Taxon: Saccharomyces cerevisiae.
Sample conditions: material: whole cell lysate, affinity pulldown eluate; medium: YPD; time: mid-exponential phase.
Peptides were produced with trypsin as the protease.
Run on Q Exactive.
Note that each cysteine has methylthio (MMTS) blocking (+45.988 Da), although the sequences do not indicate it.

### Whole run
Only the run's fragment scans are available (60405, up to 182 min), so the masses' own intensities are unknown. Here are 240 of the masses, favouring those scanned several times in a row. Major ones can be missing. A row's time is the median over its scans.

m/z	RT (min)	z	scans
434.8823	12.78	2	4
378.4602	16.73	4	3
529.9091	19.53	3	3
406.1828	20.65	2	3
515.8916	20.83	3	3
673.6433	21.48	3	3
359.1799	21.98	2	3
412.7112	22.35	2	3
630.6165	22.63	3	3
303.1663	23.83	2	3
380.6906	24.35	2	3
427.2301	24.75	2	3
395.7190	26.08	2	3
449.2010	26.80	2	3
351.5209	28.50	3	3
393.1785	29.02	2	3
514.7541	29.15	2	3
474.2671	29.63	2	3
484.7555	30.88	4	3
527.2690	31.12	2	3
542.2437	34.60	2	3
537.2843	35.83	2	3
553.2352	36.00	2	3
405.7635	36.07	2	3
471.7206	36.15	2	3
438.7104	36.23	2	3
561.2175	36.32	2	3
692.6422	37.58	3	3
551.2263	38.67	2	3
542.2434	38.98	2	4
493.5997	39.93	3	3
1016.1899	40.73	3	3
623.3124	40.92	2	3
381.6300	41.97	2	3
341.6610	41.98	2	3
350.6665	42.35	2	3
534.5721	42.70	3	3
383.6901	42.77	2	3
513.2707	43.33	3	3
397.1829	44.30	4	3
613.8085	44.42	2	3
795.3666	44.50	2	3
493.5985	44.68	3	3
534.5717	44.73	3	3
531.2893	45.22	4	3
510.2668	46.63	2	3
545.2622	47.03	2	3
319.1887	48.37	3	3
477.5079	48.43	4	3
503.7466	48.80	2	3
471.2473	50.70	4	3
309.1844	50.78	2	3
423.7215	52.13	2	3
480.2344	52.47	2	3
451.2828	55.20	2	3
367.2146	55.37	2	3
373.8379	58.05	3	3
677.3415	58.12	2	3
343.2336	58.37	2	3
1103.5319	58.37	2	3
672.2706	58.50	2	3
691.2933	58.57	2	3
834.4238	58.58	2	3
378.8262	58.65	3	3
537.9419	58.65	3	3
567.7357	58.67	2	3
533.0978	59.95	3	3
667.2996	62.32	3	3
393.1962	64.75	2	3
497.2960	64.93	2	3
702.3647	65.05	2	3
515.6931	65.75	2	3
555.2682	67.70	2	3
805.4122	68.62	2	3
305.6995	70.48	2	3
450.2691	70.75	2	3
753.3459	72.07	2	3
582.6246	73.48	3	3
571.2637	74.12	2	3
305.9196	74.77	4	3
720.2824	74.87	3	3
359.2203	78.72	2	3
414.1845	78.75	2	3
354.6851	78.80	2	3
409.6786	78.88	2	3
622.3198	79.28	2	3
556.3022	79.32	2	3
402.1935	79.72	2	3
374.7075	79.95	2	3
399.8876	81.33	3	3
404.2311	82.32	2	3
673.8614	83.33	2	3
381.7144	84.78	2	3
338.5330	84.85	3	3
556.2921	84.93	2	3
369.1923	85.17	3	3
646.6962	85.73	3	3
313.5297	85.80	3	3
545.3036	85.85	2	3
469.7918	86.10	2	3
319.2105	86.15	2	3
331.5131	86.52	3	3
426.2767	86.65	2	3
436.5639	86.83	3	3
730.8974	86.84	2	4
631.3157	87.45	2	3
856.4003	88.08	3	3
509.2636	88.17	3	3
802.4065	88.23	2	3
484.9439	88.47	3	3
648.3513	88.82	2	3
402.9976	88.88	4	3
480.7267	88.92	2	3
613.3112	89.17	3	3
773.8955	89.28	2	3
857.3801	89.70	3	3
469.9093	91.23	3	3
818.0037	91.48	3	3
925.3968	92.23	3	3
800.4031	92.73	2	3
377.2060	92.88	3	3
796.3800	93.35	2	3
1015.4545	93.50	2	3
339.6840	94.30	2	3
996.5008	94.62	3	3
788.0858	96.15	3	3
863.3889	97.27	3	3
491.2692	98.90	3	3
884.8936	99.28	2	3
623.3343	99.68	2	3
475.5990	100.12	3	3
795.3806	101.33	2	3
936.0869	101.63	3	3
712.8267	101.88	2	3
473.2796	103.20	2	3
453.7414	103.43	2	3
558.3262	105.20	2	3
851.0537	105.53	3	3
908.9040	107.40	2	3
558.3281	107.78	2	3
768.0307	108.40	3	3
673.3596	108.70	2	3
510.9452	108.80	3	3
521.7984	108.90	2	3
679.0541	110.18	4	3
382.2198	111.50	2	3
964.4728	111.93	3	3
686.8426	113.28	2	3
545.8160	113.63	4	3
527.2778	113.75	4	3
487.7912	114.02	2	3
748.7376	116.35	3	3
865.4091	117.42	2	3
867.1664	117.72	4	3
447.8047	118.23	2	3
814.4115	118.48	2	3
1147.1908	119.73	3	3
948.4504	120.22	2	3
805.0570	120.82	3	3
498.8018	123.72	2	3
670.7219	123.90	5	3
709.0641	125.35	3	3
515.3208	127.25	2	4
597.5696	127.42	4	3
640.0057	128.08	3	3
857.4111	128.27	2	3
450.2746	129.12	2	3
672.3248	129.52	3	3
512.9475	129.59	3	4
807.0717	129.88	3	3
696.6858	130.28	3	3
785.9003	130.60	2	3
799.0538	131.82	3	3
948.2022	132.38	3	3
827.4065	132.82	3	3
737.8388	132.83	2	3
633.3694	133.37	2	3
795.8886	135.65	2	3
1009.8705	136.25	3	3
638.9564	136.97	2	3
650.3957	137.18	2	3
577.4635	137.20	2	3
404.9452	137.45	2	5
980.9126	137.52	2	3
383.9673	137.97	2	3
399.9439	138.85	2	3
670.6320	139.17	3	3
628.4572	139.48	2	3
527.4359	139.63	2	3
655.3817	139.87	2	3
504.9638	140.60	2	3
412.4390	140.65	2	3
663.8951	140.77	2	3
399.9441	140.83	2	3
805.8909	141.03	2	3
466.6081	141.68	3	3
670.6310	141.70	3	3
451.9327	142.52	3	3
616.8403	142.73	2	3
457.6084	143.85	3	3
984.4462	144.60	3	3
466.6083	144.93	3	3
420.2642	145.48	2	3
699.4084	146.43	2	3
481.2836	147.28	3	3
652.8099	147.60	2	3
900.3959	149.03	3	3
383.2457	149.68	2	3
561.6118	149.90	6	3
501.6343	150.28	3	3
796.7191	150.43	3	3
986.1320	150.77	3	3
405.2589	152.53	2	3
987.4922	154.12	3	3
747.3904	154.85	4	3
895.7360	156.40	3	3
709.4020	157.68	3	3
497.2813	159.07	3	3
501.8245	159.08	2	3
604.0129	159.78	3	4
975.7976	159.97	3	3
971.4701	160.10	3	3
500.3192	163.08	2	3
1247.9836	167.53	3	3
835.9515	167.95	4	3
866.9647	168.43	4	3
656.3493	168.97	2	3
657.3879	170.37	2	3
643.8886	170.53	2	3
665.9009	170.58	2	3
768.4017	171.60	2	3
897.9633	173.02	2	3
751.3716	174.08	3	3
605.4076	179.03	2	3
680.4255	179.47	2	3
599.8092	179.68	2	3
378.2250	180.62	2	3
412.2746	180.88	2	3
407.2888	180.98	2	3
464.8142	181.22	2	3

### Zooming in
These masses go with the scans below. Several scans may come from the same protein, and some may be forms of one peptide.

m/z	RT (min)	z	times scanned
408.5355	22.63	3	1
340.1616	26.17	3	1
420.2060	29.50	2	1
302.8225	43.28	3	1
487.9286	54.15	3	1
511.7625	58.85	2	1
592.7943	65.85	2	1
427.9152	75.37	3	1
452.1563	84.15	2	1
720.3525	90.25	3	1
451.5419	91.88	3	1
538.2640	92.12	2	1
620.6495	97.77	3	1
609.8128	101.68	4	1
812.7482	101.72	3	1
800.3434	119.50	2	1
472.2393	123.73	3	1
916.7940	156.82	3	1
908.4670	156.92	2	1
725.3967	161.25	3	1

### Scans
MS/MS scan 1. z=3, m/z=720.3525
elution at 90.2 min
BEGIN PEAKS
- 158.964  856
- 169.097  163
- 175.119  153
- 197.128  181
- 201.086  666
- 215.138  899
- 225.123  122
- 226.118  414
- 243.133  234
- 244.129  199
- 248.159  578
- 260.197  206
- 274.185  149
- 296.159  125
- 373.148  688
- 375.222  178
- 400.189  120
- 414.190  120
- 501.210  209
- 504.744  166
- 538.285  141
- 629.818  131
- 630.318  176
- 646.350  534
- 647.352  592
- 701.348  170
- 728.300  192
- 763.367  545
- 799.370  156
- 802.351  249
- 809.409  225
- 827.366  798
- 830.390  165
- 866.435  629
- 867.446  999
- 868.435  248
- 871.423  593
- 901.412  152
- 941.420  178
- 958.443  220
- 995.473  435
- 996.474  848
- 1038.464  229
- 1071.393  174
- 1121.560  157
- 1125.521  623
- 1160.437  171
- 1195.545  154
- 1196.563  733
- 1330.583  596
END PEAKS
Assignments: 248.159: y2, 802.351: y6, 901.412: y7, 1038.464: y8, 871.423: b8, 504.744: b9++, 1121.560: b10, 629.818: b11++, 630.318: b11++ iso1
Proposed sequence: LRDEVSGNHLHVCYIETK - very likely
Source protein: Transposon Ty1-JR2 Gag-Pol polyprotein (TY1B-JR2, P47100) (or a close relative)

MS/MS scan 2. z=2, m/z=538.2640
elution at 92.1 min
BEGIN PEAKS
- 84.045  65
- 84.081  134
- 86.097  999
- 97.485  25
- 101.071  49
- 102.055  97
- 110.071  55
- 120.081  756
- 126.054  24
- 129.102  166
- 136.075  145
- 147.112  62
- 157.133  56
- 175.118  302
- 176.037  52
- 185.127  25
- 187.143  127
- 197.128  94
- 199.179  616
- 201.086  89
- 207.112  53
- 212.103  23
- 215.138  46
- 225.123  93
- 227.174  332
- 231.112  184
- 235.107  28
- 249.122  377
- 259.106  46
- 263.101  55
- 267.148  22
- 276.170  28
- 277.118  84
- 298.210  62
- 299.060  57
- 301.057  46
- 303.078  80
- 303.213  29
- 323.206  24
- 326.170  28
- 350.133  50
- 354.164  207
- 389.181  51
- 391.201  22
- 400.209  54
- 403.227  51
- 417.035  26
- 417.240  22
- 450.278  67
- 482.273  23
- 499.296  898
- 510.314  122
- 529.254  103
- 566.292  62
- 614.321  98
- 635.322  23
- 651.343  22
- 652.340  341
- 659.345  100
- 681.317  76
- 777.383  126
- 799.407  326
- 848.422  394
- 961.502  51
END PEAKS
Assignments: 175.118: y1, 303.213: y2, 450.278: y3, 652.340: y5, 799.407: y6, 400.209: y6++, 277.118: b2, 391.201: y6-H2O++, 259.106: b2-H2O, 102.055: a1, 249.122: a2, 529.254: p-H2O++, 350.133: internal-FDS, 84.045: imm(E-H2O), 84.081: imm(K-NH3), 120.081: imm(F)
Proposed sequence: EFFDSFKR - near certain
Source protein: Valine/tyrosine/tryptophan amino-acid permease 1 (TAT1, P38085)

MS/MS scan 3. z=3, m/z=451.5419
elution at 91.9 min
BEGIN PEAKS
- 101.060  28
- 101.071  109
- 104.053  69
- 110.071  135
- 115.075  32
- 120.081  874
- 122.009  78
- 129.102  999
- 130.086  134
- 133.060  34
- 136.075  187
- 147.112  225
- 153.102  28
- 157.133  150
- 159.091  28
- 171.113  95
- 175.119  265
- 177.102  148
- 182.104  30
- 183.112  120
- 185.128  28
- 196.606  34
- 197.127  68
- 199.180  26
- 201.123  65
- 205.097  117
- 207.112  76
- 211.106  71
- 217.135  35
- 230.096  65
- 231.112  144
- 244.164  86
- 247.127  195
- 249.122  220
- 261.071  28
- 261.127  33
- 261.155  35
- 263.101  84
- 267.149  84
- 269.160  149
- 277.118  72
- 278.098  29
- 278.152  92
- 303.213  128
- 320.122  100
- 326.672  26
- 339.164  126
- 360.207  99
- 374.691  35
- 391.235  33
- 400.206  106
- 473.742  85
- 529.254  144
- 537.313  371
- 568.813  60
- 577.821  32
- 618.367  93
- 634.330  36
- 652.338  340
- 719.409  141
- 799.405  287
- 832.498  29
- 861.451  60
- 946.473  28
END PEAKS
Against scan 2, this peptide measures about 277.09 Da heavier. Recurring here: that scan's y1, y2, y5, y6 and y6++.
Assignments: 175.119: y1, 303.213: y2, 537.313: y4, 269.160: y4++, 652.338: y5, 326.672: y5++, 799.405: y6, 400.206: y6++, 946.473: y7, 473.742: y7++, 278.098: b2, 634.330: y5-H2O, 529.254: y8-H2O++, 261.071: b2-NH3, 122.009: a1, 120.081: imm(F)
Proposed sequence: CKEFFDSFKR - near certain
Source protein: Valine/tyrosine/tryptophan amino-acid permease 1 (TAT1, P38085)

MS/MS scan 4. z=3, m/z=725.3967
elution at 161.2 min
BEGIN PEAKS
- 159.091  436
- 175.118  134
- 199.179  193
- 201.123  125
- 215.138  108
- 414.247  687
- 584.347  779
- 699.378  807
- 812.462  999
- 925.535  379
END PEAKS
Assignments: 175.118: y1, 414.247: y4, 584.347: y6, 699.378: y7, 812.462: y8, 925.535: y9, 199.179: a2, 159.091: imm(W)
Proposed sequence: LIKN[Deamidated]GFFQNWLIDGLPAAR - likely or LIKNGFFQN[Deamidated]WLIDGLPAAR - long shot
Source protein: Transmembrane 9 superfamily member 1 (EMP70, P32802)

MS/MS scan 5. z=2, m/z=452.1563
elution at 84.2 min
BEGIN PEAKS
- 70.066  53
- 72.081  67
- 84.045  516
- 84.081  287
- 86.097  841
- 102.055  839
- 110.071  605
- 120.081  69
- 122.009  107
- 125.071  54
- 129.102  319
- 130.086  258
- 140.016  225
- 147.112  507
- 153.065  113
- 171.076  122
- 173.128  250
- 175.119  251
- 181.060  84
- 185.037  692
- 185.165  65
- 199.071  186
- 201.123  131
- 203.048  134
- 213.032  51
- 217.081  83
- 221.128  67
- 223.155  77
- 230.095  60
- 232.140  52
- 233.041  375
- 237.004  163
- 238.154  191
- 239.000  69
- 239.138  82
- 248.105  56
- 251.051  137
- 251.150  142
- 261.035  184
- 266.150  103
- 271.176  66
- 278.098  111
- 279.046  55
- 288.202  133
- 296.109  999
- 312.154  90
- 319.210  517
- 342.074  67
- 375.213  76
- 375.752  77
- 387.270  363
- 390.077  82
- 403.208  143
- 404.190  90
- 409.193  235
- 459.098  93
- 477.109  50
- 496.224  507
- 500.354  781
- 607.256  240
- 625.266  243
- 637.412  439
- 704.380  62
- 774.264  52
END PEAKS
Assignments: 147.112: y1, 296.109: y2, 409.193: y3, 496.224: y4, 625.266: y5, 774.264: y6, 279.046: b2, 129.102: y1-H2O, 130.086: y1-NH3, 278.098: y2-H2O, 607.256: y5-H2O, 261.035: b2-H2O, 390.077: b3-H2O, 477.109: b4-H2O, 102.055: a1, 251.051: a2, 84.045: imm(E-H2O), 84.081: imm(K-NH3), 86.097: imm(L/I)
Proposed sequence: ECESLCK - near certain
Source protein: Transmembrane 9 superfamily member 1 (EMP70, P32802)

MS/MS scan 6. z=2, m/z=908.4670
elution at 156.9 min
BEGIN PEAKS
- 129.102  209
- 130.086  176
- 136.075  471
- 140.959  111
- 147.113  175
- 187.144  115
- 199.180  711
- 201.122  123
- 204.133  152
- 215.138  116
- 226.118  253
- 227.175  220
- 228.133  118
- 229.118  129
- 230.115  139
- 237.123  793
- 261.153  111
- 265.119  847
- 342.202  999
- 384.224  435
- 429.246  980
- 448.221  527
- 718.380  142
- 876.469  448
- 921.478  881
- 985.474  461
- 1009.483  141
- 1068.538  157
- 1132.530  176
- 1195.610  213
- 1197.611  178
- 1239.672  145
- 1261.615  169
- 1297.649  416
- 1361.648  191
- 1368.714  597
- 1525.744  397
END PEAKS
Assignments: no ion series assigned
Proposed sequence: unknown

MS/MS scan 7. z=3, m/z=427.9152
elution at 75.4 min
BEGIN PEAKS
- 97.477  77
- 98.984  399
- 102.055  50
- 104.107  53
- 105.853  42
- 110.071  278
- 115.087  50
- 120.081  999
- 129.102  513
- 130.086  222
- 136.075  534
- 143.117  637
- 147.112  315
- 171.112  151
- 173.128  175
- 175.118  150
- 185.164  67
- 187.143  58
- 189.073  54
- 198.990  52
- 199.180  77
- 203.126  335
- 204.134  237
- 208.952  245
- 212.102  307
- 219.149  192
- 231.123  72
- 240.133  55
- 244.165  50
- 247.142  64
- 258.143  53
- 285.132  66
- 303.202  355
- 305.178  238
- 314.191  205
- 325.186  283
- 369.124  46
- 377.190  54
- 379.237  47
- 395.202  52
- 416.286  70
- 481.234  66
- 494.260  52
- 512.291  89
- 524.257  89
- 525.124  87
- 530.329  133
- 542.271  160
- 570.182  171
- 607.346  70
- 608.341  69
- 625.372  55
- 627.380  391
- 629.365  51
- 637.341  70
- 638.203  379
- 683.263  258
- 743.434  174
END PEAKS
Assignments: 147.112: y1, 204.134: y2, 303.202: y3, 416.286: y4, 530.329: y5, 627.380: y6, 314.191: y6++, 258.143: b2, 395.202: b3, 542.271: b4, 129.102: y1-H2O, 130.086: y1-NH3, 240.133: b2-H2O, 377.190: b3-H2O, 524.257: b4-H2O, 637.341: b5-H2O, 102.055: a1, 325.186: internal-IPN, 110.071: imm(H), 120.081: imm(F)
Proposed sequence: EKHFIPNIVGK - near certain
Source protein: Putative zinc metalloprotease TRE2 (TRE2, Q08693)

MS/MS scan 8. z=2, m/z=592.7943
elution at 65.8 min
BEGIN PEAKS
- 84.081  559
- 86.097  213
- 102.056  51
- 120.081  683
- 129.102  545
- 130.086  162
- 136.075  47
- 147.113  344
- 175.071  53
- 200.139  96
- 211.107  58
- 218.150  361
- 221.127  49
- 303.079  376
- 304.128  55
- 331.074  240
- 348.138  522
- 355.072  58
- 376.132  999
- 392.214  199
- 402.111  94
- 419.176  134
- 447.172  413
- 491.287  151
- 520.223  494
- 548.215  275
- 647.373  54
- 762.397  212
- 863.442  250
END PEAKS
Assignments: 147.113: y1, 392.214: y4, 491.287: y5, 647.373: y7, 762.397: y8, 863.442: y9, 175.071: b2, 129.102: y1-H2O, 130.086: y1-NH3, 304.128: b3-H2O, 84.081: imm(K-NH3), 120.081: imm(F)
Proposed sequence: SSFTDGVVSTGK - near certain
Source protein: [PSI+] induction protein 2 (PIN2, Q12057)

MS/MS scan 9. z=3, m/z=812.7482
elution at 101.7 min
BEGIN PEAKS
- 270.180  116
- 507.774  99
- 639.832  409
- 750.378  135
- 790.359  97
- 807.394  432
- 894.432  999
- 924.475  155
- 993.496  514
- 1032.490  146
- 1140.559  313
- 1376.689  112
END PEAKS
Assignments: 750.378: y6, 807.394: y7, 894.432: y8, 993.496: y9, 1140.559: y10, 790.359: y7-NH3, 507.774: b9-H2O++, 639.832: b11-H2O++
Proposed sequence: IQRPLHEGTYTFVSGPTFETR - very likely
Source protein: Purine nucleoside phosphorylase (PNP1, Q05788)

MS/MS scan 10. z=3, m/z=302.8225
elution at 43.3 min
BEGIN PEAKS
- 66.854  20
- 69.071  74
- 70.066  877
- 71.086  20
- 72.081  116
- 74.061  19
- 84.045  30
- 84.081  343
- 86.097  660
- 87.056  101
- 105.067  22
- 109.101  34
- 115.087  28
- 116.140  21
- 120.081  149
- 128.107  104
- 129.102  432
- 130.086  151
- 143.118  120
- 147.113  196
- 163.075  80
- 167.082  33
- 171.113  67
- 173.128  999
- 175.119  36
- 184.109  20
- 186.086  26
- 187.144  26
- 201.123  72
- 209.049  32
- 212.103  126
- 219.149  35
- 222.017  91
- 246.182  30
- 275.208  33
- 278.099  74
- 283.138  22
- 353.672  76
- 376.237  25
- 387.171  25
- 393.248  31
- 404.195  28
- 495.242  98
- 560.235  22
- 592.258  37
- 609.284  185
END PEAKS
Assignments: 147.113: y1, 74.061: y1++, 275.208: y2, 495.242: y4, 609.284: y5, 353.672: y6++, 201.123: b2, 129.102: y1-H2O, 130.086: y1-NH3, 592.258: y5-NH3, 173.128: a2, 184.109: internal-PN-CO, 186.086: internal-NA, 212.103: internal-PN, 278.099: internal-CK, 283.138: internal-PNA, 560.235: internal-PNACK, 70.066: imm(P), 84.081: imm(K-NH3), 86.097: imm(L/I), 87.056: imm(N)
Proposed sequence: SIPNACKK - near certain
Source protein: Valine/tyrosine/tryptophan amino-acid permease 1 (TAT1, P38085)

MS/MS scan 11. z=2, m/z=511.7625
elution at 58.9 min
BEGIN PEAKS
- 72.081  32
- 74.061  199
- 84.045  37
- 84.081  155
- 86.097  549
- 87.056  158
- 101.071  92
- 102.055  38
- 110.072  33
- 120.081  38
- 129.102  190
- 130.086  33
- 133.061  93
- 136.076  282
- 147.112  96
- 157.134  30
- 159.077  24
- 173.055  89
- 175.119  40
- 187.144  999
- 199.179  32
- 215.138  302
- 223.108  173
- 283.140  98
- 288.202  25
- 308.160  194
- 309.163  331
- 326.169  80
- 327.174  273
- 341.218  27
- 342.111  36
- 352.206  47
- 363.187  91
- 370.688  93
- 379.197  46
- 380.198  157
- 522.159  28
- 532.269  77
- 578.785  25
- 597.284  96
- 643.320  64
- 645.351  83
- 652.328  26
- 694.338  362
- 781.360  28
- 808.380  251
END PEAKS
Assignments: 147.112: y1, 363.187: y3, 597.284: y5, 694.338: y6, 808.380: y7, 215.138: b2, 129.102: y1-H2O, 130.086: y1-NH3, 74.061: a1, 187.144: a2, 84.045: imm(E-H2O), 84.081: imm(K-NH3), 86.097: imm(L/I), 87.056: imm(N), 102.055: imm(E), 120.081: imm(F)
Proposed sequence: TLNPSFSEK - near certain
Source protein: Mitochondrial import receptor subunit TOM40 (TOM40, P23644)

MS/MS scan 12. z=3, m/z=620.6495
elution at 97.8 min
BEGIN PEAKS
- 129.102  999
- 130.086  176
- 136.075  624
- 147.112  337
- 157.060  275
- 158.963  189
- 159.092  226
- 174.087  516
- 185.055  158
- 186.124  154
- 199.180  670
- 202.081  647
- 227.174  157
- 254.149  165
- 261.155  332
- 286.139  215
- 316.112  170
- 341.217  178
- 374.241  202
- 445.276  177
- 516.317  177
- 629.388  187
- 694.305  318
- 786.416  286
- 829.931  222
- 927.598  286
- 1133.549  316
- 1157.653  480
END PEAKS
Assignments: 147.112: y1, 261.155: y2, 374.241: y3, 445.276: y4, 516.317: y5, 927.598: y9, 1157.653: y11, 786.416: y15++, 829.931: y16++, 202.081: b2, 129.102: y1-H2O, 130.086: y1-NH3, 185.055: b2-NH3, 174.087: a2, 286.139: internal-DGL, 316.112: internal-GEE
Proposed sequence: NSSGEEVDDGLKLAALNK - near certain
Source protein: Protein HGH1 (HGH1, P48362)

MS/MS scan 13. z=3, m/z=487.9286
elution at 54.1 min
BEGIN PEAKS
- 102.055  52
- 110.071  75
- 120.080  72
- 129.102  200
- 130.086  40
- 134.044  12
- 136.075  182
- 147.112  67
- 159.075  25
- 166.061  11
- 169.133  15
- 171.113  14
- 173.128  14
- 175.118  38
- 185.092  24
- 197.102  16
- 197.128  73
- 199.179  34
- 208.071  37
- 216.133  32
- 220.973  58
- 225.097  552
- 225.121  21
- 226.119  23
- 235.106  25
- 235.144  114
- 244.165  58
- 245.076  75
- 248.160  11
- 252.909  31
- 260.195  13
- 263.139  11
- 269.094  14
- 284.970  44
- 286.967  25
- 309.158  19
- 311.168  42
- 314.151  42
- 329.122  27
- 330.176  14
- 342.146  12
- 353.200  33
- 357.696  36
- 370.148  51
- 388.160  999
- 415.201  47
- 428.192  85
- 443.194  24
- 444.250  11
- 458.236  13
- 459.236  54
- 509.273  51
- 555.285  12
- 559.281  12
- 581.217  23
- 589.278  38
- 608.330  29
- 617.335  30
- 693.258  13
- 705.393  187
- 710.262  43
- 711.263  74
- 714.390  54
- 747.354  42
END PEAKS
Assignments: 147.112: y1, 248.160: y2, 509.273: y4, 705.393: y6, 353.200: y6++, 216.133: b2, 330.176: b3, 555.285: b5, 129.102: y1-H2O, 130.086: y1-NH3, 120.080: imm(F)
Proposed sequence: SKNPQTTPVNFTK - very likely
Source protein: Glycerol-3-phosphate O-acyltransferase 2 (GPT2, P36148)

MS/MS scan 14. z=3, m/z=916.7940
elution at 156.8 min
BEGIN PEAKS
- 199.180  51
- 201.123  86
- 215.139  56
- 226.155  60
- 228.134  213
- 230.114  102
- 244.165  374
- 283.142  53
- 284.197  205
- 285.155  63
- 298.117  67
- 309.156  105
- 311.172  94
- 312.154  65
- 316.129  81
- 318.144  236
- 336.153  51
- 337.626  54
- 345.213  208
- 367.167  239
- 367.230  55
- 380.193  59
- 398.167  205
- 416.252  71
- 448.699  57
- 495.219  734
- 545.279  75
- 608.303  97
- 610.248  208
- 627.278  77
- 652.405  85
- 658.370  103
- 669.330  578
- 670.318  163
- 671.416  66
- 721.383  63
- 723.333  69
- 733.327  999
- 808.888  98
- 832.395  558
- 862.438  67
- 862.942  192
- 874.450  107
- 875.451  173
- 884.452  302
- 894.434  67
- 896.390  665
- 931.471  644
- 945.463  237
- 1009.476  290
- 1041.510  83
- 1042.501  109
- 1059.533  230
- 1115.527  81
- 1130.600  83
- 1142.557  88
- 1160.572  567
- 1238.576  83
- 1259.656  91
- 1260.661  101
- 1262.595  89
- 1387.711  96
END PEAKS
Assignments: 244.165: y2, 345.213: y3, 416.252: y4, 658.370: y6, 874.450: y8, 931.471: y9, 1059.533: y10, 1160.572: y11, 1259.656: y12, 1387.711: y13, 336.153: b3, 627.278: b6, 1115.527: b11, 1262.595: b12, 226.155: y2-H2O, 1041.510: y10-H2O, 1042.501: y10-NH3, 1142.557: y11-H2O, 318.144: b3-H2O, 285.155: internal-NLG, 1260.661: y12 iso1
Proposed sequence: TSFYGAGFNLGFVQVTQGTDIEATPK - very likely
Source protein: Transmembrane 9 superfamily member 1 (EMP70, P32802)

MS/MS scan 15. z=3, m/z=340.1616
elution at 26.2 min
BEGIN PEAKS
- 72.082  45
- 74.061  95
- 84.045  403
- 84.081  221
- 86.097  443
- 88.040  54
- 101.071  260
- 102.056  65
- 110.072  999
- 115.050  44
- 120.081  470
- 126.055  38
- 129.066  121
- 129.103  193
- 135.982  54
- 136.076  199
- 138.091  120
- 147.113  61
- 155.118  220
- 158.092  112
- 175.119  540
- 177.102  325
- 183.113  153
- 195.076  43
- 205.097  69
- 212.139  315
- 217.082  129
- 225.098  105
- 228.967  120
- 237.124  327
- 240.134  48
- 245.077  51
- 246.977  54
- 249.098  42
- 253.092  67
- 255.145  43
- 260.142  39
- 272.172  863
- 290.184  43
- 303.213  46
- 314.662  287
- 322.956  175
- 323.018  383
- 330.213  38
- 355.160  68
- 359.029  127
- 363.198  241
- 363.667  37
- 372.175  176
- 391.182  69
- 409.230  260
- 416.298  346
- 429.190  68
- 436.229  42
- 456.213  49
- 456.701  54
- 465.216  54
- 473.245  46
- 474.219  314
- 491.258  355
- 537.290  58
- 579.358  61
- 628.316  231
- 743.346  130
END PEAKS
Assignments: 175.119: y1, 363.198: y3, 491.258: y4, 628.316: y5, 314.662: y5++, 743.346: y6, 372.175: y6++, 474.219: y8++, 129.066: b2, 158.092: y1-NH3, 473.245: y4-H2O, 237.124: y4-H2O++, 465.216: y8-H2O++, 101.071: a2, 177.102: internal-GF-CO, 205.097: internal-GF, 225.098: internal-DH-CO, 253.092: internal-DH, 74.061: imm(T), 84.045: imm(Q-NH3), 88.040: imm(D), 110.072: imm(H), 120.081: imm(F)
Proposed sequence: AGFDHQTSR - near certain
Source protein: Chromatin structure-remodeling complex protein RSC30 (RSC30, P38781)

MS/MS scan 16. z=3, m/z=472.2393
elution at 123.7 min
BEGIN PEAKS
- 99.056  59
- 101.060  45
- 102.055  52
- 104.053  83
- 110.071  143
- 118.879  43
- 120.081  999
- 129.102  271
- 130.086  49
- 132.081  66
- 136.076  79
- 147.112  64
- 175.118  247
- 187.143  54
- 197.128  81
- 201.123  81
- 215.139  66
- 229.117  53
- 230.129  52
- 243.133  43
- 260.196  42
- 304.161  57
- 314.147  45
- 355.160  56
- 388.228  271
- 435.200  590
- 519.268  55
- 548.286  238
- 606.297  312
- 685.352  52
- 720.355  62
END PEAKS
Assignments: 175.118: y1, 304.161: y2, 435.200: y3, 548.286: y4, 720.355: b6, 201.123: internal-IS, 215.139: internal-EI-CO, 243.133: internal-EI, 102.055: imm(E), 104.053: imm(M), 120.081: imm(F)
Proposed sequence: FKEISDFLMER - near certain
Source protein: Chromatin structure-remodeling complex protein RSC30 (RSC30, P38781) (or a close relative)

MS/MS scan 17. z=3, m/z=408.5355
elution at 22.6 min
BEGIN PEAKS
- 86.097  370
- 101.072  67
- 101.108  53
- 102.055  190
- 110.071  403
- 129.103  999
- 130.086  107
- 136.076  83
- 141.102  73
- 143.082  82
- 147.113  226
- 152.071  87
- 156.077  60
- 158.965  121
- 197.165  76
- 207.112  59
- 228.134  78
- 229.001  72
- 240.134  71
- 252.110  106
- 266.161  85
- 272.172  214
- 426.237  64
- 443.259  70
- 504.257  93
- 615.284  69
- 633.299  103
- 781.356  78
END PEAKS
Assignments: no ion series assigned
Proposed sequence: not identified

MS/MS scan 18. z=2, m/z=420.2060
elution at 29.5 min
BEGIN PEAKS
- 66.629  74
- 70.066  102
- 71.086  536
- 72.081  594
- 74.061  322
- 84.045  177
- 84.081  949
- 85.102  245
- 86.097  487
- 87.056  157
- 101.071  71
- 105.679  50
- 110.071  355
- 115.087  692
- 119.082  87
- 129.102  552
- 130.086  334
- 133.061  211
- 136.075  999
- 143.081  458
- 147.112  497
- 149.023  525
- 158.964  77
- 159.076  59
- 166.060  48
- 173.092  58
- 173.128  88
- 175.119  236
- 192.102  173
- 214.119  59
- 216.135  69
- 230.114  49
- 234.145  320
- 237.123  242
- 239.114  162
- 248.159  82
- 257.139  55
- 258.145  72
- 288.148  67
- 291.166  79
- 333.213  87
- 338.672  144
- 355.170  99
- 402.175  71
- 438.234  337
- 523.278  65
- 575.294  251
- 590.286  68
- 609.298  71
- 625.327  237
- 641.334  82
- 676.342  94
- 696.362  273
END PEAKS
Assignments: 147.112: y1, 234.145: y2, 291.166: y3, 438.234: y4, 575.294: y5, 288.148: y5++, 676.342: y6, 338.672: y6++, 402.175: b3, 129.102: y1-H2O, 130.086: y1-NH3, 216.135: y2-H2O, 237.123: a2, 74.061: imm(T), 84.081: imm(K-NH3), 110.071: imm(H), 136.075: imm(Y)
Proposed sequence: YTHFGSK - near certain
Source protein: 2-methoxy-6-polyprenyl-1,4-benzoquinol methylase, mitochondrial (COQ5, P49017)

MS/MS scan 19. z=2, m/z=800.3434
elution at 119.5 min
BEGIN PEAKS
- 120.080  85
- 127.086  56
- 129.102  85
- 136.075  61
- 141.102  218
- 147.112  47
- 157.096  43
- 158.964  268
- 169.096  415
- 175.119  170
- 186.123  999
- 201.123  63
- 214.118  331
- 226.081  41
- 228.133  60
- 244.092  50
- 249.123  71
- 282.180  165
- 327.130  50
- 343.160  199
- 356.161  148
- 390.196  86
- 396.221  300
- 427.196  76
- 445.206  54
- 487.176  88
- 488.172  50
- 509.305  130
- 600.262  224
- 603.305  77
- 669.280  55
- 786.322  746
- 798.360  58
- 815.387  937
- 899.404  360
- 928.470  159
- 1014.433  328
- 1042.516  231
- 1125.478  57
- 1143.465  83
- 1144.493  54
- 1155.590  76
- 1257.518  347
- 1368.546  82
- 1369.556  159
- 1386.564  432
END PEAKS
Assignments: 175.119: y1, 487.176: y3, 600.262: y4, 786.322: y6, 899.404: y7, 1014.433: y8, 1143.465: y9, 1257.518: y10, 1386.564: y11, 214.118: b2, 343.160: b3, 1125.478: y9-H2O, 1368.546: y11-H2O, 186.123: a2, 226.081: internal-EN-H2O, 244.092: internal-EN, 136.075: imm(Y)
Proposed sequence: NVENEDIGELCYR - near certain
Source protein: Protein HGH1 (HGH1, P48362)

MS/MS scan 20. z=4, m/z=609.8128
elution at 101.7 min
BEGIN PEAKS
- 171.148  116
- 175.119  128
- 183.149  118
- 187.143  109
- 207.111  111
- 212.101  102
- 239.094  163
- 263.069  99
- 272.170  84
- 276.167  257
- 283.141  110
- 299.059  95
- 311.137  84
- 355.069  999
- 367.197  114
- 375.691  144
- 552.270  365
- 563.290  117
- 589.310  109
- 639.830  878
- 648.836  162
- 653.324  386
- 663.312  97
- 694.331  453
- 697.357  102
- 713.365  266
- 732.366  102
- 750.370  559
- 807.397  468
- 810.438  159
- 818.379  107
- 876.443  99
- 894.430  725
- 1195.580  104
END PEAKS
The same neutral mass as scan 9, at another charge and at about the same time. Recurring here: scan 9's y6, y7 and y8.
Assignments: 175.119: y1, 276.167: y2, 552.270: y4, 653.324: y5, 750.370: y6, 375.691: y6++, 807.397: y7, 894.430: y8, 732.366: y19+++, 648.836: b11++, 694.331: y12-NH3++, 589.310: b10-H2O++, 639.830: b11-H2O++, 713.365: b12-H2O++
Proposed sequence: IQRPLHEGTYTFVSGPTFETR - very likely
Source protein: Purine nucleoside phosphorylase (PNP1, Q05788)

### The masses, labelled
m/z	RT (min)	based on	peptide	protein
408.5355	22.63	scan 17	unknown	-
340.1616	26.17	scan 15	AGFDHQTSR	RSC30
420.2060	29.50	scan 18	YTHFGSK	COQ5
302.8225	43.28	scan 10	SIPNACKK	TAT1
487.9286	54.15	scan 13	SKNPQTTPVNFTK	GPT2
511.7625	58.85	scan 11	TLNPSFSEK	TOM40
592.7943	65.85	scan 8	SSFTDGVVSTGK	PIN2
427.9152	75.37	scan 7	EKHFIPNIVGK	TRE2
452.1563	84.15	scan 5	ECESLCK	EMP70
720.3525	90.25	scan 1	LRDEVSGNHLHVCYIETK	TY1B-JR2 (or a close relative)
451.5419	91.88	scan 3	CKEFFDSFKR	TAT1
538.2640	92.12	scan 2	EFFDSFKR	TAT1
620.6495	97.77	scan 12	NSSGEEVDDGLKLAALNK	HGH1
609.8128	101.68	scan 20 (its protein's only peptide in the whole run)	IQRPLHEGTYTFVSGPTFETR	PNP1 (rests on one peptide)
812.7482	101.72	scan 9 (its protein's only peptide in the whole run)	IQRPLHEGTYTFVSGPTFETR	PNP1 (rests on one peptide)
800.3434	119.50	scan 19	NVENEDIGELCYR	HGH1
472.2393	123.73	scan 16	FKEISDFLMER	RSC30 (or a close relative)
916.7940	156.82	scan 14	TSFYGAGFNLGFVQVTQGTDIEATPK	EMP70
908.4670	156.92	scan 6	unknown	-
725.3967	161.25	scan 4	LIKN[Deamidated]GFFQNWLIDGLPAAR (uncertain)	EMP70

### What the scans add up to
- Scans 2, 3 and 10: 3 peptides of Valine/tyrosine/tryptophan amino-acid permease 1 (TAT1, P38085). These scans cover residues 63-72 and 313-320 of its 619 residues.
- Scans 4, 5 and 14: 3 peptides of Transmembrane 9 superfamily member 1 (EMP70, P32802). These scans cover residues 118-124, 138-156 and 165-190 of its 667 residues.
- Scans 12 and 19: 2 peptides of Protein HGH1 (HGH1, P48362). These scans cover residues 133-150 and 335-347 of its 394 residues.
- Scans 15 and 16: 2 peptides of Chromatin structure-remodeling complex protein RSC30 (RSC30, P38781). These scans cover residues 264-272 and 839-849 of its 883 residues. 1 of the peptides could also come from a close relative.